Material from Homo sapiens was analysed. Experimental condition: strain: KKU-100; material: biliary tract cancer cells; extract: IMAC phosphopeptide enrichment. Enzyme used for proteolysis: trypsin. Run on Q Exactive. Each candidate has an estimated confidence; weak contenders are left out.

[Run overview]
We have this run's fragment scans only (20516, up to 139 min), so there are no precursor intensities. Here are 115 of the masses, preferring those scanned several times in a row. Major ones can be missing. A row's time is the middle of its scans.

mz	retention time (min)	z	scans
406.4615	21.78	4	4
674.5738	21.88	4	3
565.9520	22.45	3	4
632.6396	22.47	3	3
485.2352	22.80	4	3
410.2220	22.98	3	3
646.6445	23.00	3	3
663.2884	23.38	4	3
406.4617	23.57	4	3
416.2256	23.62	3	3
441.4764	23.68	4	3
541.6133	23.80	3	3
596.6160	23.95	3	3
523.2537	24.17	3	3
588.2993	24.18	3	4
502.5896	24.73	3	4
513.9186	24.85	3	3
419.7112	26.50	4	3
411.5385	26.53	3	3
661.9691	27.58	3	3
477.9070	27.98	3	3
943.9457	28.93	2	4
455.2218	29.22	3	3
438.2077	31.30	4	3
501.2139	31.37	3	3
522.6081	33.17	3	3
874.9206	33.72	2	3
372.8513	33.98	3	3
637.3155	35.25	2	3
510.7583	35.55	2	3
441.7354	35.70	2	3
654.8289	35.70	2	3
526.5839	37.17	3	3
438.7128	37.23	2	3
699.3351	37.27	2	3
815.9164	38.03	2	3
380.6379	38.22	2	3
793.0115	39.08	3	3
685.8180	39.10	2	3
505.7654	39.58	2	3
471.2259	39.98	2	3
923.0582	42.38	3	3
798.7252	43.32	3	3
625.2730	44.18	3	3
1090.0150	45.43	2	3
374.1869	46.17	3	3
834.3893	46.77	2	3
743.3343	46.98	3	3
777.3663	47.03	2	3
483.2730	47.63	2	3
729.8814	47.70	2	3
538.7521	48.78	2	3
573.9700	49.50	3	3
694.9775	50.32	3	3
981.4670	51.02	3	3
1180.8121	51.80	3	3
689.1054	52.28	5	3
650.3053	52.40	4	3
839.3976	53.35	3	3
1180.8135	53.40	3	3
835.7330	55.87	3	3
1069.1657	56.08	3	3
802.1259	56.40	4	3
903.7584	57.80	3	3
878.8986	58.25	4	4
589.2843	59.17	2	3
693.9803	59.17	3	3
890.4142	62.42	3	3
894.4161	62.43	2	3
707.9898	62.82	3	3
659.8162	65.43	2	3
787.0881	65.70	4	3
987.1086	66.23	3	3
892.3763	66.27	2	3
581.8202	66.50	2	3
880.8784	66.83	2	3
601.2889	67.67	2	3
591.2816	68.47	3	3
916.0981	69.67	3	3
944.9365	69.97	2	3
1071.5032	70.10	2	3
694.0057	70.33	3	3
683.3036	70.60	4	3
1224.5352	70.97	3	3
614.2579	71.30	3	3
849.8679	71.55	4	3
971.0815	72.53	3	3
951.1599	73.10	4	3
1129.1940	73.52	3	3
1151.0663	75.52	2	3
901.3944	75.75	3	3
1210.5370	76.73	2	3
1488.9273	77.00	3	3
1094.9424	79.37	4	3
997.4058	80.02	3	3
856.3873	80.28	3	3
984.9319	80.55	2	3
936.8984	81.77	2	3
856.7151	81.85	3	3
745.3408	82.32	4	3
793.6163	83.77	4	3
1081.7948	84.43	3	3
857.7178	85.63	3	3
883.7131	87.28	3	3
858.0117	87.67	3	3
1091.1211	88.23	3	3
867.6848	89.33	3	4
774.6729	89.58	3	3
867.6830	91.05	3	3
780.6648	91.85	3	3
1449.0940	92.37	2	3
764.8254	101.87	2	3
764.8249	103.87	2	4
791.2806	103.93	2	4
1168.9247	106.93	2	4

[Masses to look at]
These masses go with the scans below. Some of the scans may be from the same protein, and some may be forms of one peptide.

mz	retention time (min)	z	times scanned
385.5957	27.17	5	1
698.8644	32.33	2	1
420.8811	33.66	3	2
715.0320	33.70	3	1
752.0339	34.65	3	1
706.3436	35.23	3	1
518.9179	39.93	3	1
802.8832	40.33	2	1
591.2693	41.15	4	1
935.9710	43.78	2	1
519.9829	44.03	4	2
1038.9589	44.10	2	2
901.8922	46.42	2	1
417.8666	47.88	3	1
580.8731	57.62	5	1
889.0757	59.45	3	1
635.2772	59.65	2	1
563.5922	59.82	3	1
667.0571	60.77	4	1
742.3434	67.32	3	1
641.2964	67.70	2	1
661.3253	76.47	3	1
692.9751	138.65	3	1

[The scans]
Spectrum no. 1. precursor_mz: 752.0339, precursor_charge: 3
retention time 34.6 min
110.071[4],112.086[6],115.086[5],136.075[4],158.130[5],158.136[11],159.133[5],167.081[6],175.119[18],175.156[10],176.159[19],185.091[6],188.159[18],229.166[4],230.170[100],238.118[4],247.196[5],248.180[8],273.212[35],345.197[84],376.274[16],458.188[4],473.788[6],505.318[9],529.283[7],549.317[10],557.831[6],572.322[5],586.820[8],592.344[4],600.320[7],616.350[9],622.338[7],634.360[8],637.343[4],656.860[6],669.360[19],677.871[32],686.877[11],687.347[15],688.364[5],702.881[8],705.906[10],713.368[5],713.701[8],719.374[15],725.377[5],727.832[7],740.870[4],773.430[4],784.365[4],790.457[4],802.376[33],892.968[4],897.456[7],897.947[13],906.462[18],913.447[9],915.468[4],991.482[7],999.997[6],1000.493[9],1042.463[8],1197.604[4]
Identified fragments:
- 376.27: y1
- 505.32: y2
- 634.36: y3
- 790.46: y4
- 473.79: y5++
- 557.83: y7++
- 686.88: y11++
- 345.20: b1
- 529.28: b3
- 600.32: b4
- 616.35: y3-H2O
- 773.43: y4-NH3
- 549.32: y7-NH3++
- 592.34: y8-H2O++
- 677.87: y11-H2O++
- 906.46: y16-H3PO4++
- 784.37: b6-H3PO4
- 1042.46: b10-H3PO4
- 572.32: a4
- 719.37: p-H3PO4+++
- 112.09: imm R-NH3
- 230.17: cleaved tag
Top candidate: (tmt)-DPSAS(ph)N(deam)GGGSPARREEK(tmt)
Probability: 85%
Next best: (tmt)-DPSASNGGGS(ph)PARREEK(tmt) at M+1, 5%
From: Vinexin (SORBS3, O60504)

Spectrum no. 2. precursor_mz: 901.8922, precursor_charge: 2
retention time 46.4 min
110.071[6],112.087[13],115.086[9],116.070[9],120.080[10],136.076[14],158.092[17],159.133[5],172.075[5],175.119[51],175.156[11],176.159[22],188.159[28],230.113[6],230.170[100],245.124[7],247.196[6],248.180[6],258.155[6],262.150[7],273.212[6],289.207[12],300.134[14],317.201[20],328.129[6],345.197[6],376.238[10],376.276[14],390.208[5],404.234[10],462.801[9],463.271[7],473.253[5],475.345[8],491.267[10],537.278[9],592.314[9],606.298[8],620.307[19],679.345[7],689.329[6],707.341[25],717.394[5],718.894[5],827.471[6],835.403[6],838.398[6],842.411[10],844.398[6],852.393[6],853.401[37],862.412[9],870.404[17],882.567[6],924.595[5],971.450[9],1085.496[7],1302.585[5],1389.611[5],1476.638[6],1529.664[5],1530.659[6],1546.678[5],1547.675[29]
Identified fragments:
- 175.12: y1
- 262.15: y2
- 390.21: y3
- 537.28: y4
- 317.20: b1
- 404.23: b2
- 491.27: b3
- 620.31: b4
- 707.34: b5
- 870.40: b6
- 971.45: b7
- 158.09: y1-NH3
- 245.12: y2-NH3
- 606.30: y5-H3PO4
- 835.40: y7-H3PO4
- 1085.50: y9-H3PO4
- 473.25: b3-H2O
- 689.33: b5-H2O
- 852.39: b6-H2O
- 289.21: a1
- 376.24: a2
- 463.27: a3
- 592.31: a4
- 679.35: a5
- 842.41: a6
- 112.09: imm R-NH3
- 120.08: imm F
- 136.08: imm Y
- 230.17: cleaved tag
Top candidate: (tmt)-SSSESYTQS(ph)FQSR
Probability: 99%
Next best: none close
From: Phosphatidylinositol 4-kinase type 2-alpha (PI4K2A, Q9BTU6)

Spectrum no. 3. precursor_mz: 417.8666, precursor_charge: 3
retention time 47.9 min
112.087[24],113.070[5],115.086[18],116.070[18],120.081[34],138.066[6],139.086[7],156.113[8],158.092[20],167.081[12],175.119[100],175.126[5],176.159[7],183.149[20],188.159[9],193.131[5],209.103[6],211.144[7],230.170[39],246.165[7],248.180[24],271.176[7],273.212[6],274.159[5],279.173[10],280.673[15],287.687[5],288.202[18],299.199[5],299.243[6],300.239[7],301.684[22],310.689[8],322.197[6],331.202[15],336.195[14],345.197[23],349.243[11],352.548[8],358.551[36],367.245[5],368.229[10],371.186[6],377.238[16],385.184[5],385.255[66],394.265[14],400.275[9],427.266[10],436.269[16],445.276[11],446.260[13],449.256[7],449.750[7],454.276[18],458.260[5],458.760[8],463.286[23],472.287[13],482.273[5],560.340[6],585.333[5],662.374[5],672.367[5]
Identified fragments:
- 175.12: y1
- 288.20: y2
- 385.26: y3
- 193.13: y3++
- 377.24: b1
- 158.09: y1-NH3
- 271.18: y2-NH3
- 367.25: y3-H2O
- 368.23: y3-NH3
- 454.28: y4-H3PO4
- 446.26: b2-H3PO4
- 301.68: b3-H3PO4++
- 385.18: b4-H3PO4++
- 349.24: a1
- 112.09: imm R-NH3
- 120.08: imm F
- 230.17: cleaved tag
Top candidate: (tmt)-FS(ph)RS(ph)PIR
Probability: 99%
Next best: none close
From: Protein SON (SON, P18583)

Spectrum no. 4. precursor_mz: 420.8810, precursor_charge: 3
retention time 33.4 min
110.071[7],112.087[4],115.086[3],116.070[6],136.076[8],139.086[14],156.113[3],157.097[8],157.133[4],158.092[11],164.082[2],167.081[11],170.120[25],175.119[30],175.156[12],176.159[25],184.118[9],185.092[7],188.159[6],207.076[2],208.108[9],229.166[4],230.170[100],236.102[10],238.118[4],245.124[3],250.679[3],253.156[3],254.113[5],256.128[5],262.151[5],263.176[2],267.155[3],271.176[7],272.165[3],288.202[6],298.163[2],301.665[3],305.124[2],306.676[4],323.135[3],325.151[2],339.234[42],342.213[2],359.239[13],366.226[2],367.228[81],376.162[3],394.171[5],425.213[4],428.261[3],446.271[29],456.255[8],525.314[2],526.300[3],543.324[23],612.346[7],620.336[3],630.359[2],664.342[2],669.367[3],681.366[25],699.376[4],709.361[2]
Identified fragments:
- 175.12: y1
- 288.20: y2
- 359.24: y3
- 446.27: y4
- 543.32: y5
- 272.17: y5++
- 630.36: y6
- 367.23: b1
- 184.12: b1++
- 158.09: y1-NH3
- 271.18: y2-NH3
- 342.21: y3-NH3
- 428.26: y4-H2O
- 525.31: y5-H2O
- 526.30: y5-NH3
- 612.35: y6-H2O
- 306.68: y6-H2O++
- 699.38: y7-H3PO4
- 267.16: b3-H3PO4++
- 620.34: b4-H3PO4
- 339.23: a1
- 157.10: int(SP-CO)
- 167.08: int(SP-H2O)
- 185.09: int(SP)
- 238.12: int(PSA-H2O)
- 256.13: int(PSA)
- 110.07: imm H
- 112.09: imm R-NH3
- 230.17: cleaved tag
Top candidate: (tmt)-HPS(ph)SPSALR
Probability: 55%
Next best: (tmt)-HPSS(ph)PSALR, 45%
The doubt is over which residue is modified.
From: Vinexin (SORBS3, O60504)

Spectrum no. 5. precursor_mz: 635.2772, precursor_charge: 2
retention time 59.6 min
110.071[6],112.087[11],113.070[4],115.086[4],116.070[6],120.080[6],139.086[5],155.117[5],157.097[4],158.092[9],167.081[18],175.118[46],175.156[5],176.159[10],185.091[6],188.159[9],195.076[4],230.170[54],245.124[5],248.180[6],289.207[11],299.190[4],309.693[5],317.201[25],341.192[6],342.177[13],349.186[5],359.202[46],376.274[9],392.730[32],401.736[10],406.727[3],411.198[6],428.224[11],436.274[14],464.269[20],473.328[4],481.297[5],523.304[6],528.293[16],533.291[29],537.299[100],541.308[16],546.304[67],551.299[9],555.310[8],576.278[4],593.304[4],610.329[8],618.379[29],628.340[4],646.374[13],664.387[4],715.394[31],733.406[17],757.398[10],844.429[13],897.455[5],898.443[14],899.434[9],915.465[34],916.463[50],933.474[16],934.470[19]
Identified fragments:
- 175.12: y1
- 359.20: y3
- 317.20: b1
- 464.27: b2
- 158.09: y1-NH3
- 245.12: y2-NH3
- 341.19: y3-H2O
- 342.18: y3-NH3
- 428.22: y4-H3PO4
- 541.31: y5-H3PO4
- 533.29: b3-H3PO4
- 646.37: b4-H3PO4
- 289.21: a1
- 436.27: a2
- 112.09: imm R-NH3
- 120.08: imm F
- 230.17: cleaved tag
Top candidate: (tmt)-SFS(ph)IS(ph)PSR
Probability: 98%
Next best: none close
From: Protein SON (SON, P18583)

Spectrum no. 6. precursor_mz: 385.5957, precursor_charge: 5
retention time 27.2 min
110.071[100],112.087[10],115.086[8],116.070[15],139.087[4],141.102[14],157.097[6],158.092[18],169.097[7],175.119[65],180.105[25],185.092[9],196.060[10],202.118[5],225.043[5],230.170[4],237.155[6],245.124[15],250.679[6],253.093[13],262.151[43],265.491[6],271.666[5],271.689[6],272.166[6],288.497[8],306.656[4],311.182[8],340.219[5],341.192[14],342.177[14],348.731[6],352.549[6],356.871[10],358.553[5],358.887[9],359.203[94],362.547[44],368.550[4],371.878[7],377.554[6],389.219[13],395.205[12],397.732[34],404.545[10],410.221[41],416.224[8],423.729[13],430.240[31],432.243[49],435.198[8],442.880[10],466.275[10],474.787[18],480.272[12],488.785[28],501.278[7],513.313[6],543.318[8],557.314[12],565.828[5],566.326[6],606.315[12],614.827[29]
Identified fragments:
- 175.12: y1
- 262.15: y2
- 359.20: y3
- 180.11: y3++
- 430.24: y4
- 501.28: y5
- 271.69: b2++
- 340.22: b3++
- 397.73: b4++
- 265.49: b4+++
- 442.88: b8+++
- 158.09: y1-NH3
- 245.12: y2-NH3
- 341.19: y3-H2O
- 342.18: y3-NH3
- 389.22: b4-NH3++
- 432.24: b5-H3PO4++
- 488.79: b6-H3PO4++
- 557.31: b7-H3PO4++
- 614.83: b8-H3PO4++
- 141.10: int(PA-CO)
- 157.10: int(PS-CO)
- 169.10: int(PA)
- 185.09: int(PS)
- 253.09: int(HD)
- 110.07: imm H
- 112.09: imm R-NH3
- 230.17: cleaved tag
Top candidate: (tmt)-RRHDS(ph)LHDPAAPSR
Probability: 99%
Next best: none close
From: Ankyrin repeat and SAM domain-containing protein 1A (ANKS1A, Q92625)

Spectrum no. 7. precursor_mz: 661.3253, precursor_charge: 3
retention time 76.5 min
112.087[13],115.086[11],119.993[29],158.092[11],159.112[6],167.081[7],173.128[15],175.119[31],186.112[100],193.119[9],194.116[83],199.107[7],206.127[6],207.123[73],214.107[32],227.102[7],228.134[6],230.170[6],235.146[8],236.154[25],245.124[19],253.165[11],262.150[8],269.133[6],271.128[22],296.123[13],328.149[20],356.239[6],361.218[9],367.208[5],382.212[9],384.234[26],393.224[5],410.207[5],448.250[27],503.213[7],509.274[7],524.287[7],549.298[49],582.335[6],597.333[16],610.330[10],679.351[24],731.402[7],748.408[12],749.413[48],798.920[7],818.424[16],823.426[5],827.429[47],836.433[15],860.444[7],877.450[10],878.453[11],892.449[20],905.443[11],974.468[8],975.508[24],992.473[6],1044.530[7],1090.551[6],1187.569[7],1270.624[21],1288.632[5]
Identified fragments: no ion series assigned
Top candidate: unidentified

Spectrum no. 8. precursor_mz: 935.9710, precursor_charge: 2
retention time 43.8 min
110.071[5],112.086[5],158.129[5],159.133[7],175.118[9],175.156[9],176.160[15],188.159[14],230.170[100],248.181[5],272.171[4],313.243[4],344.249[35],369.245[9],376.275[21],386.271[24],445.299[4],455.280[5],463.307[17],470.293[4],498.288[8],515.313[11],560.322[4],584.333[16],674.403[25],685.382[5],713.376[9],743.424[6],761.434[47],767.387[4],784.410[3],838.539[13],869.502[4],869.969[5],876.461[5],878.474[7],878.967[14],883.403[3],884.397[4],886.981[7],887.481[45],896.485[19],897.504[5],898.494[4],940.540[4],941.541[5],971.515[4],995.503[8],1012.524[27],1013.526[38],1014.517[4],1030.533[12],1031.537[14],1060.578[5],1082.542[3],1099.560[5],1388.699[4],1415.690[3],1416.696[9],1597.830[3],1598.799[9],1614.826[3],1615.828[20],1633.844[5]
Identified fragments:
- 376.28: y1
- 463.31: y2
- 674.40: y4
- 761.43: y5
- 876.46: y6
- 1060.58: y8
- 386.27: b1
- 515.31: b2
- 445.30: y2-H2O
- 560.32: y3-NH3
- 743.42: y5-H2O
- 498.29: b2-NH3
- 584.33: b3-H3PO4
- 713.38: b4-H3PO4
- 784.41: b5-H3PO4
- 897.50: b6-H3PO4
- 1012.52: b7-H3PO4
- 1099.56: b8-H3PO4
- 886.98: p-H3PO4++
- 112.09: imm R-NH3
- 230.17: cleaved tag
Top candidate: (tmt)-RES(ph)EALDSPNSK(tmt)
Probability: 99%
Next best: none close
From: Ataxin-1-like (ATXN1L, P0C7T5)

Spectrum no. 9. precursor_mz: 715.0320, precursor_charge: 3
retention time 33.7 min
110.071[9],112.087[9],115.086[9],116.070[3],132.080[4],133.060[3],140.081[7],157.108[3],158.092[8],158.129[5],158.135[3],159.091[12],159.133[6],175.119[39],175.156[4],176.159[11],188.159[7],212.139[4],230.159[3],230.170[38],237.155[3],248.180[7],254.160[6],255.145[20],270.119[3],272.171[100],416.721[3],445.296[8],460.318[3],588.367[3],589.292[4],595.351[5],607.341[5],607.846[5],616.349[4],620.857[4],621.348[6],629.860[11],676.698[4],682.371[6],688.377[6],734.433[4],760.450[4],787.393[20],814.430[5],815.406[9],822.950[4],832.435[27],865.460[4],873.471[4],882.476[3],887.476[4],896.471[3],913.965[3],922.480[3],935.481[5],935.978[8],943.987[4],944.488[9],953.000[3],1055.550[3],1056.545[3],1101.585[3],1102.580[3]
Identified fragments:
- 175.12: y1
- 272.17: y2
- 589.29: y5
- 787.39: y7
- 832.44: b5
- 416.72: b5++
- 595.35: b6++
- 157.11: y1-H2O
- 158.09: y1-NH3
- 254.16: y2-H2O
- 255.15: y2-NH3
- 607.34: y9-H3PO4++
- 814.43: b5-H2O
- 815.41: b5-NH3
- 629.86: b7-H3PO4++
- 822.95: b11-H3PO4++
- 887.48: b12-H3PO4++
- 588.37: a3
- 682.37: p-H3PO4+++
- 112.09: imm R-NH3
- 230.17: cleaved tag
- 607.85: y9-H3PO4++ iso1
Top candidate: (tmt)-TRETDK(tmt)S(ph)PTSTEPR
Probability: 99%
Next best: none close
From: Centriole, cilia and spindle-associated protein (CCSAP, Q6IQ19)

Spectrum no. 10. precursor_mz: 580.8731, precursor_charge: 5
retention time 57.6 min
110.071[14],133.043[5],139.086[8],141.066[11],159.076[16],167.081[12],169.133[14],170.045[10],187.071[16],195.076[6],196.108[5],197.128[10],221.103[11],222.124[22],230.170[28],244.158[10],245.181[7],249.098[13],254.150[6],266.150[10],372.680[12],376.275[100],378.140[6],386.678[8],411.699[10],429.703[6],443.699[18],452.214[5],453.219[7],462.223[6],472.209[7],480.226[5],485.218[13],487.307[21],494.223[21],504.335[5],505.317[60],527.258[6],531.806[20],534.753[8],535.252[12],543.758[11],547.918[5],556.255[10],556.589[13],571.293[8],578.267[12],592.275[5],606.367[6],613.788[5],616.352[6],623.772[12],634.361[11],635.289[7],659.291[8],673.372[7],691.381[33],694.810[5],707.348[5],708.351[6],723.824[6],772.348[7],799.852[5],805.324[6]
Identified fragments:
- 376.28: y1
- 505.32: y2
- 634.36: y3
- 691.38: y4
- 635.29: b3
- 772.35: b4
- 386.68: b4++
- 443.70: b5++
- 494.22: b6++
- 543.76: b7++
- 623.77: b8++
- 659.29: b9++
- 694.81: b10++
- 487.31: y2-H2O
- 244.16: y2-H2O++
- 616.35: y3-H2O
- 673.37: y4-H2O
- 571.29: b3-CH4SO
- 708.35: b4-CH4SO
- 485.22: b6-H2O++
- 534.75: b7-H2O++
- 141.07: int(GT-H2O)
- 159.08: int(GT)
- 169.13: int(PV-CO)
- 187.07: int(GE)
- 197.13: int(PV)
- 254.15: int(PVG)
- 110.07: imm H
- 133.04: imm C(cam)
- 230.17: cleaved tag
- 535.25: b7-H2O++ iso1
Top candidate: (tmt)-EM(ox)EHNTVC(cam)AAGTS(ph)PVGEIGEEK(tmt) at M+1
Probability: 85%
Next best: (tmt)-EM(ox)EHNTVC(cam)AAGT(ph)SPVGEIGEEK(tmt) at M+1, 10%
The doubt is over which residue is modified.
From: Protein SON (SON, P18583)

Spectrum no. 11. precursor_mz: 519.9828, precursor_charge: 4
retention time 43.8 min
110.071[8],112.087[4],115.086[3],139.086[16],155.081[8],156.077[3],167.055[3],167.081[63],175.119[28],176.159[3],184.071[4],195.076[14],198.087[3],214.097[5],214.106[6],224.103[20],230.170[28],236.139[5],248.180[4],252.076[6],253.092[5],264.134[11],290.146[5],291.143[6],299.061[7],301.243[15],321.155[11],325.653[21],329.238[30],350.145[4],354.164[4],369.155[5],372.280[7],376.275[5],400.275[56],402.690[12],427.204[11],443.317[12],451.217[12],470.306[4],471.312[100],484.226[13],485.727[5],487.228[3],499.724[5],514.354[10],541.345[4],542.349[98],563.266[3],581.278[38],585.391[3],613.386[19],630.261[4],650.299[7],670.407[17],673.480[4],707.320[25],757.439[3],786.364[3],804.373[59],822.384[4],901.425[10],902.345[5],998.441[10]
Identified fragments:
- 175.12: y1
- 290.15: y2
- 427.20: y3
- 214.11: y3++
- 484.23: y4
- 581.28: y5
- 291.14: y5++
- 902.35: y8
- 329.24: b1
- 400.28: b2
- 471.31: b3
- 542.35: b4
- 613.39: b5
- 670.41: b6
- 757.44: b7
- 563.27: y5-H2O
- 650.30: y6-H3PO4
- 325.65: y6-H3PO4++
- 707.32: y7-H3PO4
- 354.16: y7-H3PO4++
- 804.37: y8-H3PO4
- 402.69: y8-H3PO4++
- 901.43: y9-H3PO4
- 451.22: y9-H3PO4++
- 301.24: a1
- 372.28: a2
- 443.32: a3
- 514.35: a4
- 585.39: a5
- 155.08: int(GP)
- 253.09: int(HD)
- 110.07: imm H
- 112.09: imm R-NH3
- 230.17: cleaved tag
Top candidate: (tmt)-VAAAAGSGPS(ph)PPGS(ph)PGHDR
Probability: 98%
Next best: none close
From: Phosphatidylinositol 4-kinase type 2-alpha (PI4K2A, Q9BTU6)

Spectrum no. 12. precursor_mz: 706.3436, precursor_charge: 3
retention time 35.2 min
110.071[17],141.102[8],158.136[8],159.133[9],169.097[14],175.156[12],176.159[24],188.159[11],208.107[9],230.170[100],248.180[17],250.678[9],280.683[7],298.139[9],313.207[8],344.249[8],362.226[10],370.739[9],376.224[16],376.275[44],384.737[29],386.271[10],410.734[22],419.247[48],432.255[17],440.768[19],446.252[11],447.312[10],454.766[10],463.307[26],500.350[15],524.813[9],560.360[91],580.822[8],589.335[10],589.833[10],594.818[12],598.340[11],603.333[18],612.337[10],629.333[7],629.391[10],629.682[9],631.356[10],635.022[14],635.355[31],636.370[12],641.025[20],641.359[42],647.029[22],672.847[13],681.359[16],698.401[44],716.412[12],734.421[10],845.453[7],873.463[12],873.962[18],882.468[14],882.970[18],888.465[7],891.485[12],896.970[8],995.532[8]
Identified fragments:
- 376.28: y1
- 463.31: y2
- 560.36: y3
- 280.68: y3++
- 386.27: b1
- 384.74: b4++
- 716.41: y5-H3PO4
- 845.45: y6-H3PO4
- 376.22: b4-NH3++
- 419.25: b5-H3PO4++
- 454.77: b6-H3PO4++
- 603.33: b9-H3PO4++
- 298.14: int(PAE)
- 230.17: cleaved tag
Top candidate: (tmt)-RRPES(ph)APAESS(ph)PSK(tmt)
Probability: 95%
Next best: (tmt)-RRPES(ph)APAES(ph)SPSK(tmt), 5%
The doubt is over which residue is modified.
From: Son of sevenless homolog 1 (SOS1, Q07889)

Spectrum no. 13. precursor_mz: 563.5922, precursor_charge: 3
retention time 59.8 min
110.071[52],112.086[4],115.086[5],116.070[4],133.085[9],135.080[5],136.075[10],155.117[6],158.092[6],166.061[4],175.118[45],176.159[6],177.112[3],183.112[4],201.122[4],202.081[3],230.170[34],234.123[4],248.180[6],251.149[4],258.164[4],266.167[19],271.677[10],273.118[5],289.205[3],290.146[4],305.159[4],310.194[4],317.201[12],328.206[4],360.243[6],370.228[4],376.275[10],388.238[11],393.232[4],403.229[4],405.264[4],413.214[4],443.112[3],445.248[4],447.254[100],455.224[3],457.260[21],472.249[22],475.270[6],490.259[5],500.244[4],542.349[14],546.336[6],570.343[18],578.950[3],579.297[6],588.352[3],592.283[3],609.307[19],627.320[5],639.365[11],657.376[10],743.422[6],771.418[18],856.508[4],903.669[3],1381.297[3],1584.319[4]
Identified fragments:
- 175.12: y1
- 290.15: y2
- 403.23: y3
- 317.20: b1
- 388.24: b2
- 475.27: b3
- 588.35: b4
- 158.09: y1-NH3
- 273.12: y2-NH3
- 472.25: y4-H3PO4
- 609.31: y5-H3PO4
- 305.16: y5-H3PO4++
- 370.23: b2-H2O
- 457.26: b3-H2O
- 570.34: b4-H2O
- 657.38: b5-H3PO4
- 771.42: b6-H3PO4
- 289.21: a1
- 360.24: a2
- 183.11: int(SL-H2O)
- 201.12: int(SL)
- 251.15: int(LH)
- 110.07: imm H
- 112.09: imm R-NH3
- 230.17: cleaved tag
Top candidate: (tmt)-SASLS(ph)NLHS(ph)LDR
Probability: 98%
Next best: none close
From: Protein chibby homolog 1 (CBY1, Q9Y3M2)

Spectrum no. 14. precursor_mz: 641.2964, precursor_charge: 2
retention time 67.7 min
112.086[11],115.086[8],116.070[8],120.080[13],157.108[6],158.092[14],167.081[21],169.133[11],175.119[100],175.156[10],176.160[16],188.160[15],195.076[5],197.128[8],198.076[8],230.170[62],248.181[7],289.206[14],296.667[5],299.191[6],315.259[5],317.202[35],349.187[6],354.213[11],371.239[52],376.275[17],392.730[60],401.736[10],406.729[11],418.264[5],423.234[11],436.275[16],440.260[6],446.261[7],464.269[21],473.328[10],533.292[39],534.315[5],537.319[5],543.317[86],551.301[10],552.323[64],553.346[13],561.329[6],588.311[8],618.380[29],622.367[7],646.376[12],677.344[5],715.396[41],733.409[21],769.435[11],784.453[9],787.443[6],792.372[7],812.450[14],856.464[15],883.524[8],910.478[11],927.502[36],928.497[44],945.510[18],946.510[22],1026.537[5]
Identified fragments:
- 175.12: y1
- 371.24: y3
- 317.20: b1
- 464.27: b2
- 157.11: y1-H2O
- 158.09: y1-NH3
- 354.21: y3-NH3
- 440.26: y4-H3PO4
- 553.35: y5-H3PO4
- 446.26: b2-H2O
- 533.29: b3-H3PO4
- 646.38: b4-H3PO4
- 289.21: a1
- 436.28: a2
- 112.09: imm R-NH3
- 120.08: imm F
- 230.17: cleaved tag
Top candidate: (tmt)-SFS(ph)IS(ph)PVR
Probability: 98%
Next best: none close
From: Protein SON (SON, P18583)

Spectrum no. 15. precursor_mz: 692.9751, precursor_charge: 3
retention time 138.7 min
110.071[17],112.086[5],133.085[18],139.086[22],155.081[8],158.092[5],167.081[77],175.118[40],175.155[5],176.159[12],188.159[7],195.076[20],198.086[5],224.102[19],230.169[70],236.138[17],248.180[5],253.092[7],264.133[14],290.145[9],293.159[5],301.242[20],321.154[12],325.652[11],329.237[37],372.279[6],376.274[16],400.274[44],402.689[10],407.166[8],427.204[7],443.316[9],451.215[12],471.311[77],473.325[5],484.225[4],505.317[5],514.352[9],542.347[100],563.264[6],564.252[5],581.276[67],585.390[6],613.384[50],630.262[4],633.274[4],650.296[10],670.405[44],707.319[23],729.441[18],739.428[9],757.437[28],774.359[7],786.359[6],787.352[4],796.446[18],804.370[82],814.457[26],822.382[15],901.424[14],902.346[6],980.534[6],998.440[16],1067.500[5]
Same neutral mass as scan 11, at another charge, but 95 min later. Recurring here: scan 11's b6, b7, y1, y2, y3, y4, y5 and y8.
Identified fragments:
- 175.12: y1
- 290.15: y2
- 427.20: y3
- 484.23: y4
- 581.28: y5
- 902.35: y8
- 329.24: b1
- 400.27: b2
- 471.31: b3
- 542.35: b4
- 613.38: b5
- 670.41: b6
- 757.44: b7
- 814.46: b8
- 158.09: y1-NH3
- 563.26: y5-H2O
- 564.25: y5-NH3
- 650.30: y6-H3PO4
- 325.65: y6-H3PO4++
- 707.32: y7-H3PO4
- 804.37: y8-H3PO4
- 402.69: y8-H3PO4++
- 901.42: y9-H3PO4
- 451.22: y9-H3PO4++
- 739.43: b7-H2O
- 796.45: b8-H2O
- 980.53: b10-H3PO4
- 301.24: a1
- 372.28: a2
- 443.32: a3
- 514.35: a4
- 585.39: a5
- 729.44: a7
- 155.08: int(GP)
- 253.09: int(HD)
- 407.17: int(PGHD)
- 110.07: imm H
- 112.09: imm R-NH3
- 230.17: cleaved tag
Top candidate: (tmt)-VAAAAGSGPS(ph)PPGS(ph)PGHDR
Probability: 99%
Next best: none close
From: Phosphatidylinositol 4-kinase type 2-alpha (PI4K2A, Q9BTU6)

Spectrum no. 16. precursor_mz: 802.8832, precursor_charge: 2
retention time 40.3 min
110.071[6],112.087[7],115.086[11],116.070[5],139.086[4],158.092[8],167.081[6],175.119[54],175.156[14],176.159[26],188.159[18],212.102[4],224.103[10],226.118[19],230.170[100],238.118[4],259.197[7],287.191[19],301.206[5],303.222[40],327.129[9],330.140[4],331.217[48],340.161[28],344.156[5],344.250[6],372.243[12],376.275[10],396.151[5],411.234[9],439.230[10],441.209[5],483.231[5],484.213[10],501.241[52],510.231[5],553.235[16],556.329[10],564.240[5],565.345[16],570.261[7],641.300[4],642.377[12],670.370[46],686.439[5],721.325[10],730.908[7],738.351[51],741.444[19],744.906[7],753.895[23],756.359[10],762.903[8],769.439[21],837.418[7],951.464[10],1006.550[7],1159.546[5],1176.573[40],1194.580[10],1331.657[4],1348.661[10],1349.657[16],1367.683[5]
Identified fragments:
- 175.12: y1
- 501.24: y5
- 331.22: b1
- 556.33: b3
- 670.37: b4
- 769.44: b5
- 158.09: y1-NH3
- 330.14: y3-NH3
- 483.23: y5-H2O
- 484.21: y5-NH3
- 570.26: y6-H3PO4
- 641.30: y7-H3PO4
- 738.35: y8-H3PO4
- 837.42: y9-H3PO4
- 951.46: y10-H3PO4
- 1176.57: y12-H3PO4
- 1006.55: b8-H3PO4
- 303.22: a1
- 642.38: a4
- 741.44: a5
- 753.90: p-H3PO4++
- 212.10: int(PGG)
- 226.12: int(PQ)
- 327.13: int(PGGD)
- 340.16: int(PQN)
- 439.23: int(PQNV)
- 112.09: imm R-NH3
- 230.17: cleaved tag
Top candidate: (tmt)-TPQNVPAS(ph)PGGDR
Probability: 99%
Next best: none close
From: DNA-binding protein RFX7 (RFX7, Q2KHR2)

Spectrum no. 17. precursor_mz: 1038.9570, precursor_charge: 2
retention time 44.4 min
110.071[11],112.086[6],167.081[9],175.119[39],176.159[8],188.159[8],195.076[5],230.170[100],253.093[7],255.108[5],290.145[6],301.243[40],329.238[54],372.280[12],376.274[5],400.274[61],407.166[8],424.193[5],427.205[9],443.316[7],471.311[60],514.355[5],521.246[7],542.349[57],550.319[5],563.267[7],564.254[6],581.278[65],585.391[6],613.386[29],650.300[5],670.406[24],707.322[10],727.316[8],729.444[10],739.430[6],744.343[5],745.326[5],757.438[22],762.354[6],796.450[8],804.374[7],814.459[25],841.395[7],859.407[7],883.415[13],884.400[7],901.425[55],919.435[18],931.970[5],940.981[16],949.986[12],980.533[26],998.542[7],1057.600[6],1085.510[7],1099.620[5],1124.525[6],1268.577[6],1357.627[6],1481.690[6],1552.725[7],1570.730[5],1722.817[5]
Same neutral mass as scan 11, at another charge. Shared peaks include that scan's b4, b5, b6, b7, y1, y2, y3 and y5.
Identified fragments:
- 175.12: y1
- 290.15: y2
- 427.21: y3
- 581.28: y5
- 329.24: b1
- 400.27: b2
- 471.31: b3
- 542.35: b4
- 613.39: b5
- 670.41: b6
- 757.44: b7
- 814.46: b8
- 563.27: y5-H2O
- 564.25: y5-NH3
- 650.30: y6-H3PO4
- 707.32: y7-H3PO4
- 804.37: y8-H3PO4
- 901.43: y9-H3PO4
- 739.43: b7-H2O
- 796.45: b8-H2O
- 980.53: b10-H3PO4
- 1552.73: b16-H3PO4
- 301.24: a1
- 372.28: a2
- 443.32: a3
- 514.36: a4
- 585.39: a5
- 729.44: a7
- 253.09: int(HD)
- 407.17: int(PGHD)
- 110.07: imm H
- 112.09: imm R-NH3
- 230.17: cleaved tag
Top candidate: (tmt)-VAAAAGSGPS(ph)PPGS(ph)PGHDR
Probability: 99%
Next best: none close
From: Phosphatidylinositol 4-kinase type 2-alpha (PI4K2A, Q9BTU6)

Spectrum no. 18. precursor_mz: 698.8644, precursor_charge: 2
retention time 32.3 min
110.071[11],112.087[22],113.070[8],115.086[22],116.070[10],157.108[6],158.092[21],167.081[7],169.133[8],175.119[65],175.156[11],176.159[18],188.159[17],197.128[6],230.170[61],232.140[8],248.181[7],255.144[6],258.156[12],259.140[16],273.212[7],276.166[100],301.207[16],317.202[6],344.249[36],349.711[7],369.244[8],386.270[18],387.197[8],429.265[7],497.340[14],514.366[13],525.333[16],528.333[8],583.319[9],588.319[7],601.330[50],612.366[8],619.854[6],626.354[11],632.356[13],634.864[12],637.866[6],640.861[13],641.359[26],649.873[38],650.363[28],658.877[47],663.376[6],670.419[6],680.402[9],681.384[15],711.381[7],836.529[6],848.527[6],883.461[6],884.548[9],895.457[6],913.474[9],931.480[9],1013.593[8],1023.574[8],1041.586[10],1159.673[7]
Identified fragments:
- 175.12: y1
- 276.17: y2
- 601.33: y5
- 386.27: b1
- 157.11: y1-H2O
- 158.09: y1-NH3
- 258.16: y2-H2O
- 259.14: y2-NH3
- 387.20: y3-H2O
- 583.32: y5-H2O
- 913.47: y9-H3PO4
- 525.33: b3-NH3
- 612.37: b4-NH3
- 349.71: b5-H3PO4++
- 1023.57: b8-H3PO4
- 514.37: a3
- 649.87: p-H3PO4++
- 112.09: imm R-NH3
- 230.17: cleaved tag
Top candidate: (tmt)-RGVSS(ph)PVETR
Probability: 90%
Next best: none close
From: Protein bicaudal D homolog 1 (BICD1, Q96G01)

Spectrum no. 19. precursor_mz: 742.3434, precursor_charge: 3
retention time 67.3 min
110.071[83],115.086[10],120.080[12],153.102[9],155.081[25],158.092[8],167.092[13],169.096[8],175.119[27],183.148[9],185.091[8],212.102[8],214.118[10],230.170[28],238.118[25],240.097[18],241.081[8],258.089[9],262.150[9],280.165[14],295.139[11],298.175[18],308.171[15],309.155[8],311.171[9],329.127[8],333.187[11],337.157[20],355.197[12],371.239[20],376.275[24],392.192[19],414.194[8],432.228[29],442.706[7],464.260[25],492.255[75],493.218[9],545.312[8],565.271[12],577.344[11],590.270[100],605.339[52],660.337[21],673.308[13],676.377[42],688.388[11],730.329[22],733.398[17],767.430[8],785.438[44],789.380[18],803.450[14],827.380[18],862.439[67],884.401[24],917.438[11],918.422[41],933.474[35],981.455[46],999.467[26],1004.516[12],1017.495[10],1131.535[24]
Identified fragments:
- 175.12: y1
- 262.15: y2
- 333.19: y3
- 493.22: y4
- 590.27: y5
- 185.09: b2
- 298.18: b3
- 355.20: b4
- 492.26: b5
- 605.34: b6
- 676.38: b7
- 733.40: b8
- 862.44: b9
- 933.47: b10
- 1004.52: b11
- 158.09: y1-NH3
- 673.31: y6-H3PO4
- 337.16: y6-H3PO4++
- 730.33: y7-H3PO4
- 827.38: y8-H3PO4
- 414.19: y8-H3PO4++
- 884.40: y9-H3PO4
- 442.71: y9-H3PO4++
- 981.46: y10-H3PO4
- 280.17: b3-H2O
- 464.26: a5
- 577.34: a6
- 155.08: int(PG)
- 169.10: int(AP)
- 212.10: int(GPG)
- 214.12: int(AAA)
- 258.09: int(PC(cam))
- 308.17: int(LGH)
- 309.16: int(PGPG)
- 311.17: int(AAAP)
- 329.13: int(PC(cam)A)
- 110.07: imm H
Top candidate: (ac)-AALGHLAGEAAAAPGPGT(ph)PC(cam)ASR
Probability: 99%
Next best: none close
From: UPF0488 protein C8orf33 (C8orf33, Q9H7E9)

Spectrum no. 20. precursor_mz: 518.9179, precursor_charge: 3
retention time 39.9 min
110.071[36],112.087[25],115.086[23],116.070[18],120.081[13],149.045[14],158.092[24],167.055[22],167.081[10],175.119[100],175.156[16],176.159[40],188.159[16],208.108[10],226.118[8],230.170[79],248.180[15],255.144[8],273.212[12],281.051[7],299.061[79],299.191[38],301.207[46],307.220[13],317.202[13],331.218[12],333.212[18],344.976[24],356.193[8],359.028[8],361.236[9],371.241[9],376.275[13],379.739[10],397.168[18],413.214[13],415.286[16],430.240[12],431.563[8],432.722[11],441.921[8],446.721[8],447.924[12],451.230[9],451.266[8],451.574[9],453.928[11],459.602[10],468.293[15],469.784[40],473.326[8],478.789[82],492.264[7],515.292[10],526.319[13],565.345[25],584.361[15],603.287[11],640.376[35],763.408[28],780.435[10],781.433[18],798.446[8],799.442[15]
Identified fragments:
- 175.12: y1
- 451.23: y3
- 226.12: y3++
- 158.09: y1-NH3
- 112.09: imm R-NH3
- 120.08: imm F
- 230.17: cleaved tag
Top candidate: (tmt)-LRRTS(ph)T(ph)FER
Probability: 40%
Next best: (tmt)-LRRT(ph)ST(ph)FER, 30%; (tmt)-LRRT(ph)S(ph)TFER, 15%
The doubt is over which residue is modified.
From: Isoform 2 of Band 4.1-like protein 4B (EPB41L4B, Q9H329-2) (or a close relative)

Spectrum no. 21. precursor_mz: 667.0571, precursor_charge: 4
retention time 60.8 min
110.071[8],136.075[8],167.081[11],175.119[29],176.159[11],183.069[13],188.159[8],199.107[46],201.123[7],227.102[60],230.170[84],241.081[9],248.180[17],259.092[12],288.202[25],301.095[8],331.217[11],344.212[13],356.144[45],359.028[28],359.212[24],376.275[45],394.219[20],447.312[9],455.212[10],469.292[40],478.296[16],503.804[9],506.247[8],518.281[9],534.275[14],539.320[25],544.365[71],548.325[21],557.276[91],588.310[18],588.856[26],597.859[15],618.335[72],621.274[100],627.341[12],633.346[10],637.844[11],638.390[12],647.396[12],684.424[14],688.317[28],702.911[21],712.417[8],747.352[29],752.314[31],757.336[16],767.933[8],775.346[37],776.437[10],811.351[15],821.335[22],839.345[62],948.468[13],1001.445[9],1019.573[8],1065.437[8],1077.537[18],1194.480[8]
Identified fragments:
- 376.28: y1
- 447.31: y2
- 544.37: y3
- 518.28: y7++
- 359.21: b1
- 506.25: b2
- 621.27: b3
- 752.31: b4
- 839.35: b5
- 1065.44: b7
- 1194.48: b8
- 684.42: y5-H3PO4
- 469.29: y7-H3PO4++
- 588.31: y9-H3PO4++
- 637.84: y10-H3PO4++
- 557.28: b3-CH4SO
- 688.32: b4-CH4SO
- 775.35: b5-CH4SO
- 821.34: b5-H2O
- 1001.45: b7-CH4SO
- 331.22: a1
- 811.35: a5
- 356.14: int(PEE)
- 455.21: int(PEEV)
- 230.17: cleaved tag
Top candidate: (tmt)-EM(ox)DMSPEEVVAS(ph)PRAS(ph)PAK(tmt)
Probability: 98%
Next best: none close
From: E3 ubiquitin-protein ligase TRIM32 (TRIM32, Q13049)

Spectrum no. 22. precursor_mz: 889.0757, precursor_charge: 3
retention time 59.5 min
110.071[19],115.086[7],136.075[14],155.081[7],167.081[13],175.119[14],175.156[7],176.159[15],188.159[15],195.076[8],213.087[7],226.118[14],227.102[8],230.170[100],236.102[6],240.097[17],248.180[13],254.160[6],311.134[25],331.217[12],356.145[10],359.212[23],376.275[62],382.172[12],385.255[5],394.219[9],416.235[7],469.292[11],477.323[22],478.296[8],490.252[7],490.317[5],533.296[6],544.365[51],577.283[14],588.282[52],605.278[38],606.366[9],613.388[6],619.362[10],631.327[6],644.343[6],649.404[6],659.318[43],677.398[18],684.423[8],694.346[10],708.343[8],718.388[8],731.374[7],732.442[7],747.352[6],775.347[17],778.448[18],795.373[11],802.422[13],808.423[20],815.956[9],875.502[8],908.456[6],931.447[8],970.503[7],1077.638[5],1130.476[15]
The same neutral mass as scan 21, at another charge. A modification may sit on another residue here, which would move the fragments between the two sites. Shared peaks include scan 21's b1, y1 and y3.
Identified fragments:
- 376.28: y1
- 544.37: y3
- 359.21: b1
- 490.25: b2
- 605.28: b3
- 613.39: y4-H3PO4
- 684.42: y5-H3PO4
- 469.29: y7-H3PO4++
- 908.46: y15-H3PO4++
- 331.22: a1
- 577.28: a3
- 356.15: int(PEE)
- 230.17: cleaved tag
Top candidate: (tmt)-EMDM(ox)S(ph)PEEVVASPRAS(ph)PAK(tmt)
Probability: 50%
Next best: (tmt)-EMDM(ox)SPEEVVAS(ph)PRAS(ph)PAK(tmt), 35%; (tmt)-EMDM(ox)S(ph)PEEVVAS(ph)PRASPAK(tmt), 10%
The doubt is over which residue is modified.
From: E3 ubiquitin-protein ligase TRIM32 (TRIM32, Q13049)

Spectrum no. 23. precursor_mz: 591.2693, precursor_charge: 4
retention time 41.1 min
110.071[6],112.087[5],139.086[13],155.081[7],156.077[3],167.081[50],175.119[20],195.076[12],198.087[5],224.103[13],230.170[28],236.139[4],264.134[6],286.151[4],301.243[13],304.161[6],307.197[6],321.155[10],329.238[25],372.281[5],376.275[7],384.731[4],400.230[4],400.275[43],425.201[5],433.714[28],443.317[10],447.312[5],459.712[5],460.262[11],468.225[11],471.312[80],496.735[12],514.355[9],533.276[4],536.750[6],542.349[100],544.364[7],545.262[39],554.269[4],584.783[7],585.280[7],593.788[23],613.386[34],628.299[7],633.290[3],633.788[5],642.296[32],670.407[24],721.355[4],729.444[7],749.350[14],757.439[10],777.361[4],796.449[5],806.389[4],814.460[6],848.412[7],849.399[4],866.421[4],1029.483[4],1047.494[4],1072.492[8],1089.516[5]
Compared with scan 15, this peptide measures about 285.14 Da heavier. Recurring here: that scan's b2, b3, b4, b5, b6, b7, b8 and y1. Moved by the same mass: scan 15's y5 to 866.42 (y7 here).
Identified fragments:
- 175.12: y1
- 304.16: y2
- 460.26: y3
- 866.42: y7
- 433.71: y7++
- 329.24: b1
- 400.28: b2
- 471.31: b3
- 542.35: b4
- 613.39: b5
- 670.41: b6
- 757.44: b7
- 814.46: b8
- 286.15: y2-H2O
- 848.41: y7-H2O
- 849.40: y7-NH3
- 425.20: y7-NH3++
- 468.23: y8-H3PO4++
- 496.74: y9-H3PO4++
- 1089.52: y10-H3PO4
- 545.26: y10-H3PO4++
- 593.79: y11-H3PO4++
- 796.45: b8-H2O
- 301.24: a1
- 372.28: a2
- 443.32: a3
- 514.36: a4
- 729.44: a7
- 155.08: int(GP)
- 110.07: imm H
- 112.09: imm R-NH3
- 230.17: cleaved tag
Top candidate: (tmt)-VAAAAGSGPS(ph)PPGS(ph)PGHDRER
Probability: 99%
Next best: none close
From: Phosphatidylinositol 4-kinase type 2-alpha (PI4K2A, Q9BTU6)

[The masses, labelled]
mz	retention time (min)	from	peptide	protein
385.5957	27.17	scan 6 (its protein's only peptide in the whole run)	(tmt)-RRHDS(ph)LHDPAAPSR	ANKS1A (rests on one peptide)
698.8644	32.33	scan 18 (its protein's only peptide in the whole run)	(tmt)-RGVSS(ph)PVETR	BICD1 (rests on one peptide)
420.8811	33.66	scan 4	(tmt)-HPS(ph)SPSALR (site uncertain)	SORBS3
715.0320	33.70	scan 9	(tmt)-TRETDK(tmt)S(ph)PTSTEPR	CCSAP
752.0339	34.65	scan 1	(tmt)-DPSAS(ph)N(deam)GGGSPARREEK(tmt) (modification uncertain)	SORBS3
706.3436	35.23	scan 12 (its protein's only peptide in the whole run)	(tmt)-RRPES(ph)APAESS(ph)PSK(tmt) (site uncertain)	SOS1 (rests on one peptide)
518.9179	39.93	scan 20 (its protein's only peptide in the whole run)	(tmt)-LRRTS(ph)T(ph)FER (site uncertain)	EPB41L4B (or a close relative) (rests on one peptide)
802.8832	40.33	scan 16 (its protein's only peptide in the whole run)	(tmt)-TPQNVPAS(ph)PGGDR	RFX7 (rests on one peptide)
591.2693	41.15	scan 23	(tmt)-VAAAAGSGPS(ph)PPGS(ph)PGHDRER	PI4K2A
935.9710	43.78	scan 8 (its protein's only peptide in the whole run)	(tmt)-RES(ph)EALDSPNSK(tmt)	ATXN1L (rests on one peptide)
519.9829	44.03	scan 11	(tmt)-VAAAAGSGPS(ph)PPGS(ph)PGHDR	PI4K2A
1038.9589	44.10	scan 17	(tmt)-VAAAAGSGPS(ph)PPGS(ph)PGHDR	PI4K2A
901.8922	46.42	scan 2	(tmt)-SSSESYTQS(ph)FQSR	PI4K2A
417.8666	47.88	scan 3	(tmt)-FS(ph)RS(ph)PIR	SON
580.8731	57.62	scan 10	(tmt)-EM(ox)EHNTVC(cam)AAGTS(ph)PVGEIGEEK(tmt) at M+1 (site uncertain)	SON
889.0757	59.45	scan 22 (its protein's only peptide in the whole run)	(tmt)-EMDM(ox)S(ph)PEEVVASPRAS(ph)PAK(tmt) (site uncertain)	TRIM32 (rests on one peptide)
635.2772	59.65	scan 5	(tmt)-SFS(ph)IS(ph)PSR	SON
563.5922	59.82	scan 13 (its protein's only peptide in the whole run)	(tmt)-SASLS(ph)NLHS(ph)LDR	CBY1 (rests on one peptide)
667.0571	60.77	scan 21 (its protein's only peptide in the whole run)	(tmt)-EM(ox)DMSPEEVVAS(ph)PRAS(ph)PAK(tmt)	TRIM32 (rests on one peptide)
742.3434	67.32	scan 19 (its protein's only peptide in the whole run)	(ac)-AALGHLAGEAAAAPGPGT(ph)PC(cam)ASR	C8orf33 (rests on one peptide)
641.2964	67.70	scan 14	(tmt)-SFS(ph)IS(ph)PVR	SON
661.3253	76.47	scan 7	not assigned	-
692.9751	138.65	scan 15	(tmt)-VAAAAGSGPS(ph)PPGS(ph)PGHDR	PI4K2A

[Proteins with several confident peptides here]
- Scans 1 and 4: 2 peptides of Vinexin (SORBS3, O60504). These scans cover residues 364-380 and 542-550 of its 671 residues.
- Scans 2, 11, 15, 17 and 23: 3 peptides of Phosphatidylinositol 4-kinase type 2-alpha (PI4K2A, Q9BTU6). These scans cover residues 38-58 and 460-472 of its 479 residues.
- Scans 3, 5, 10 and 14: 4 peptides of Protein SON (SON, P18583). These scans cover residues 1544-1565, 1948-1955, 2009-2016 and 2028-2034 of its 2426 residues.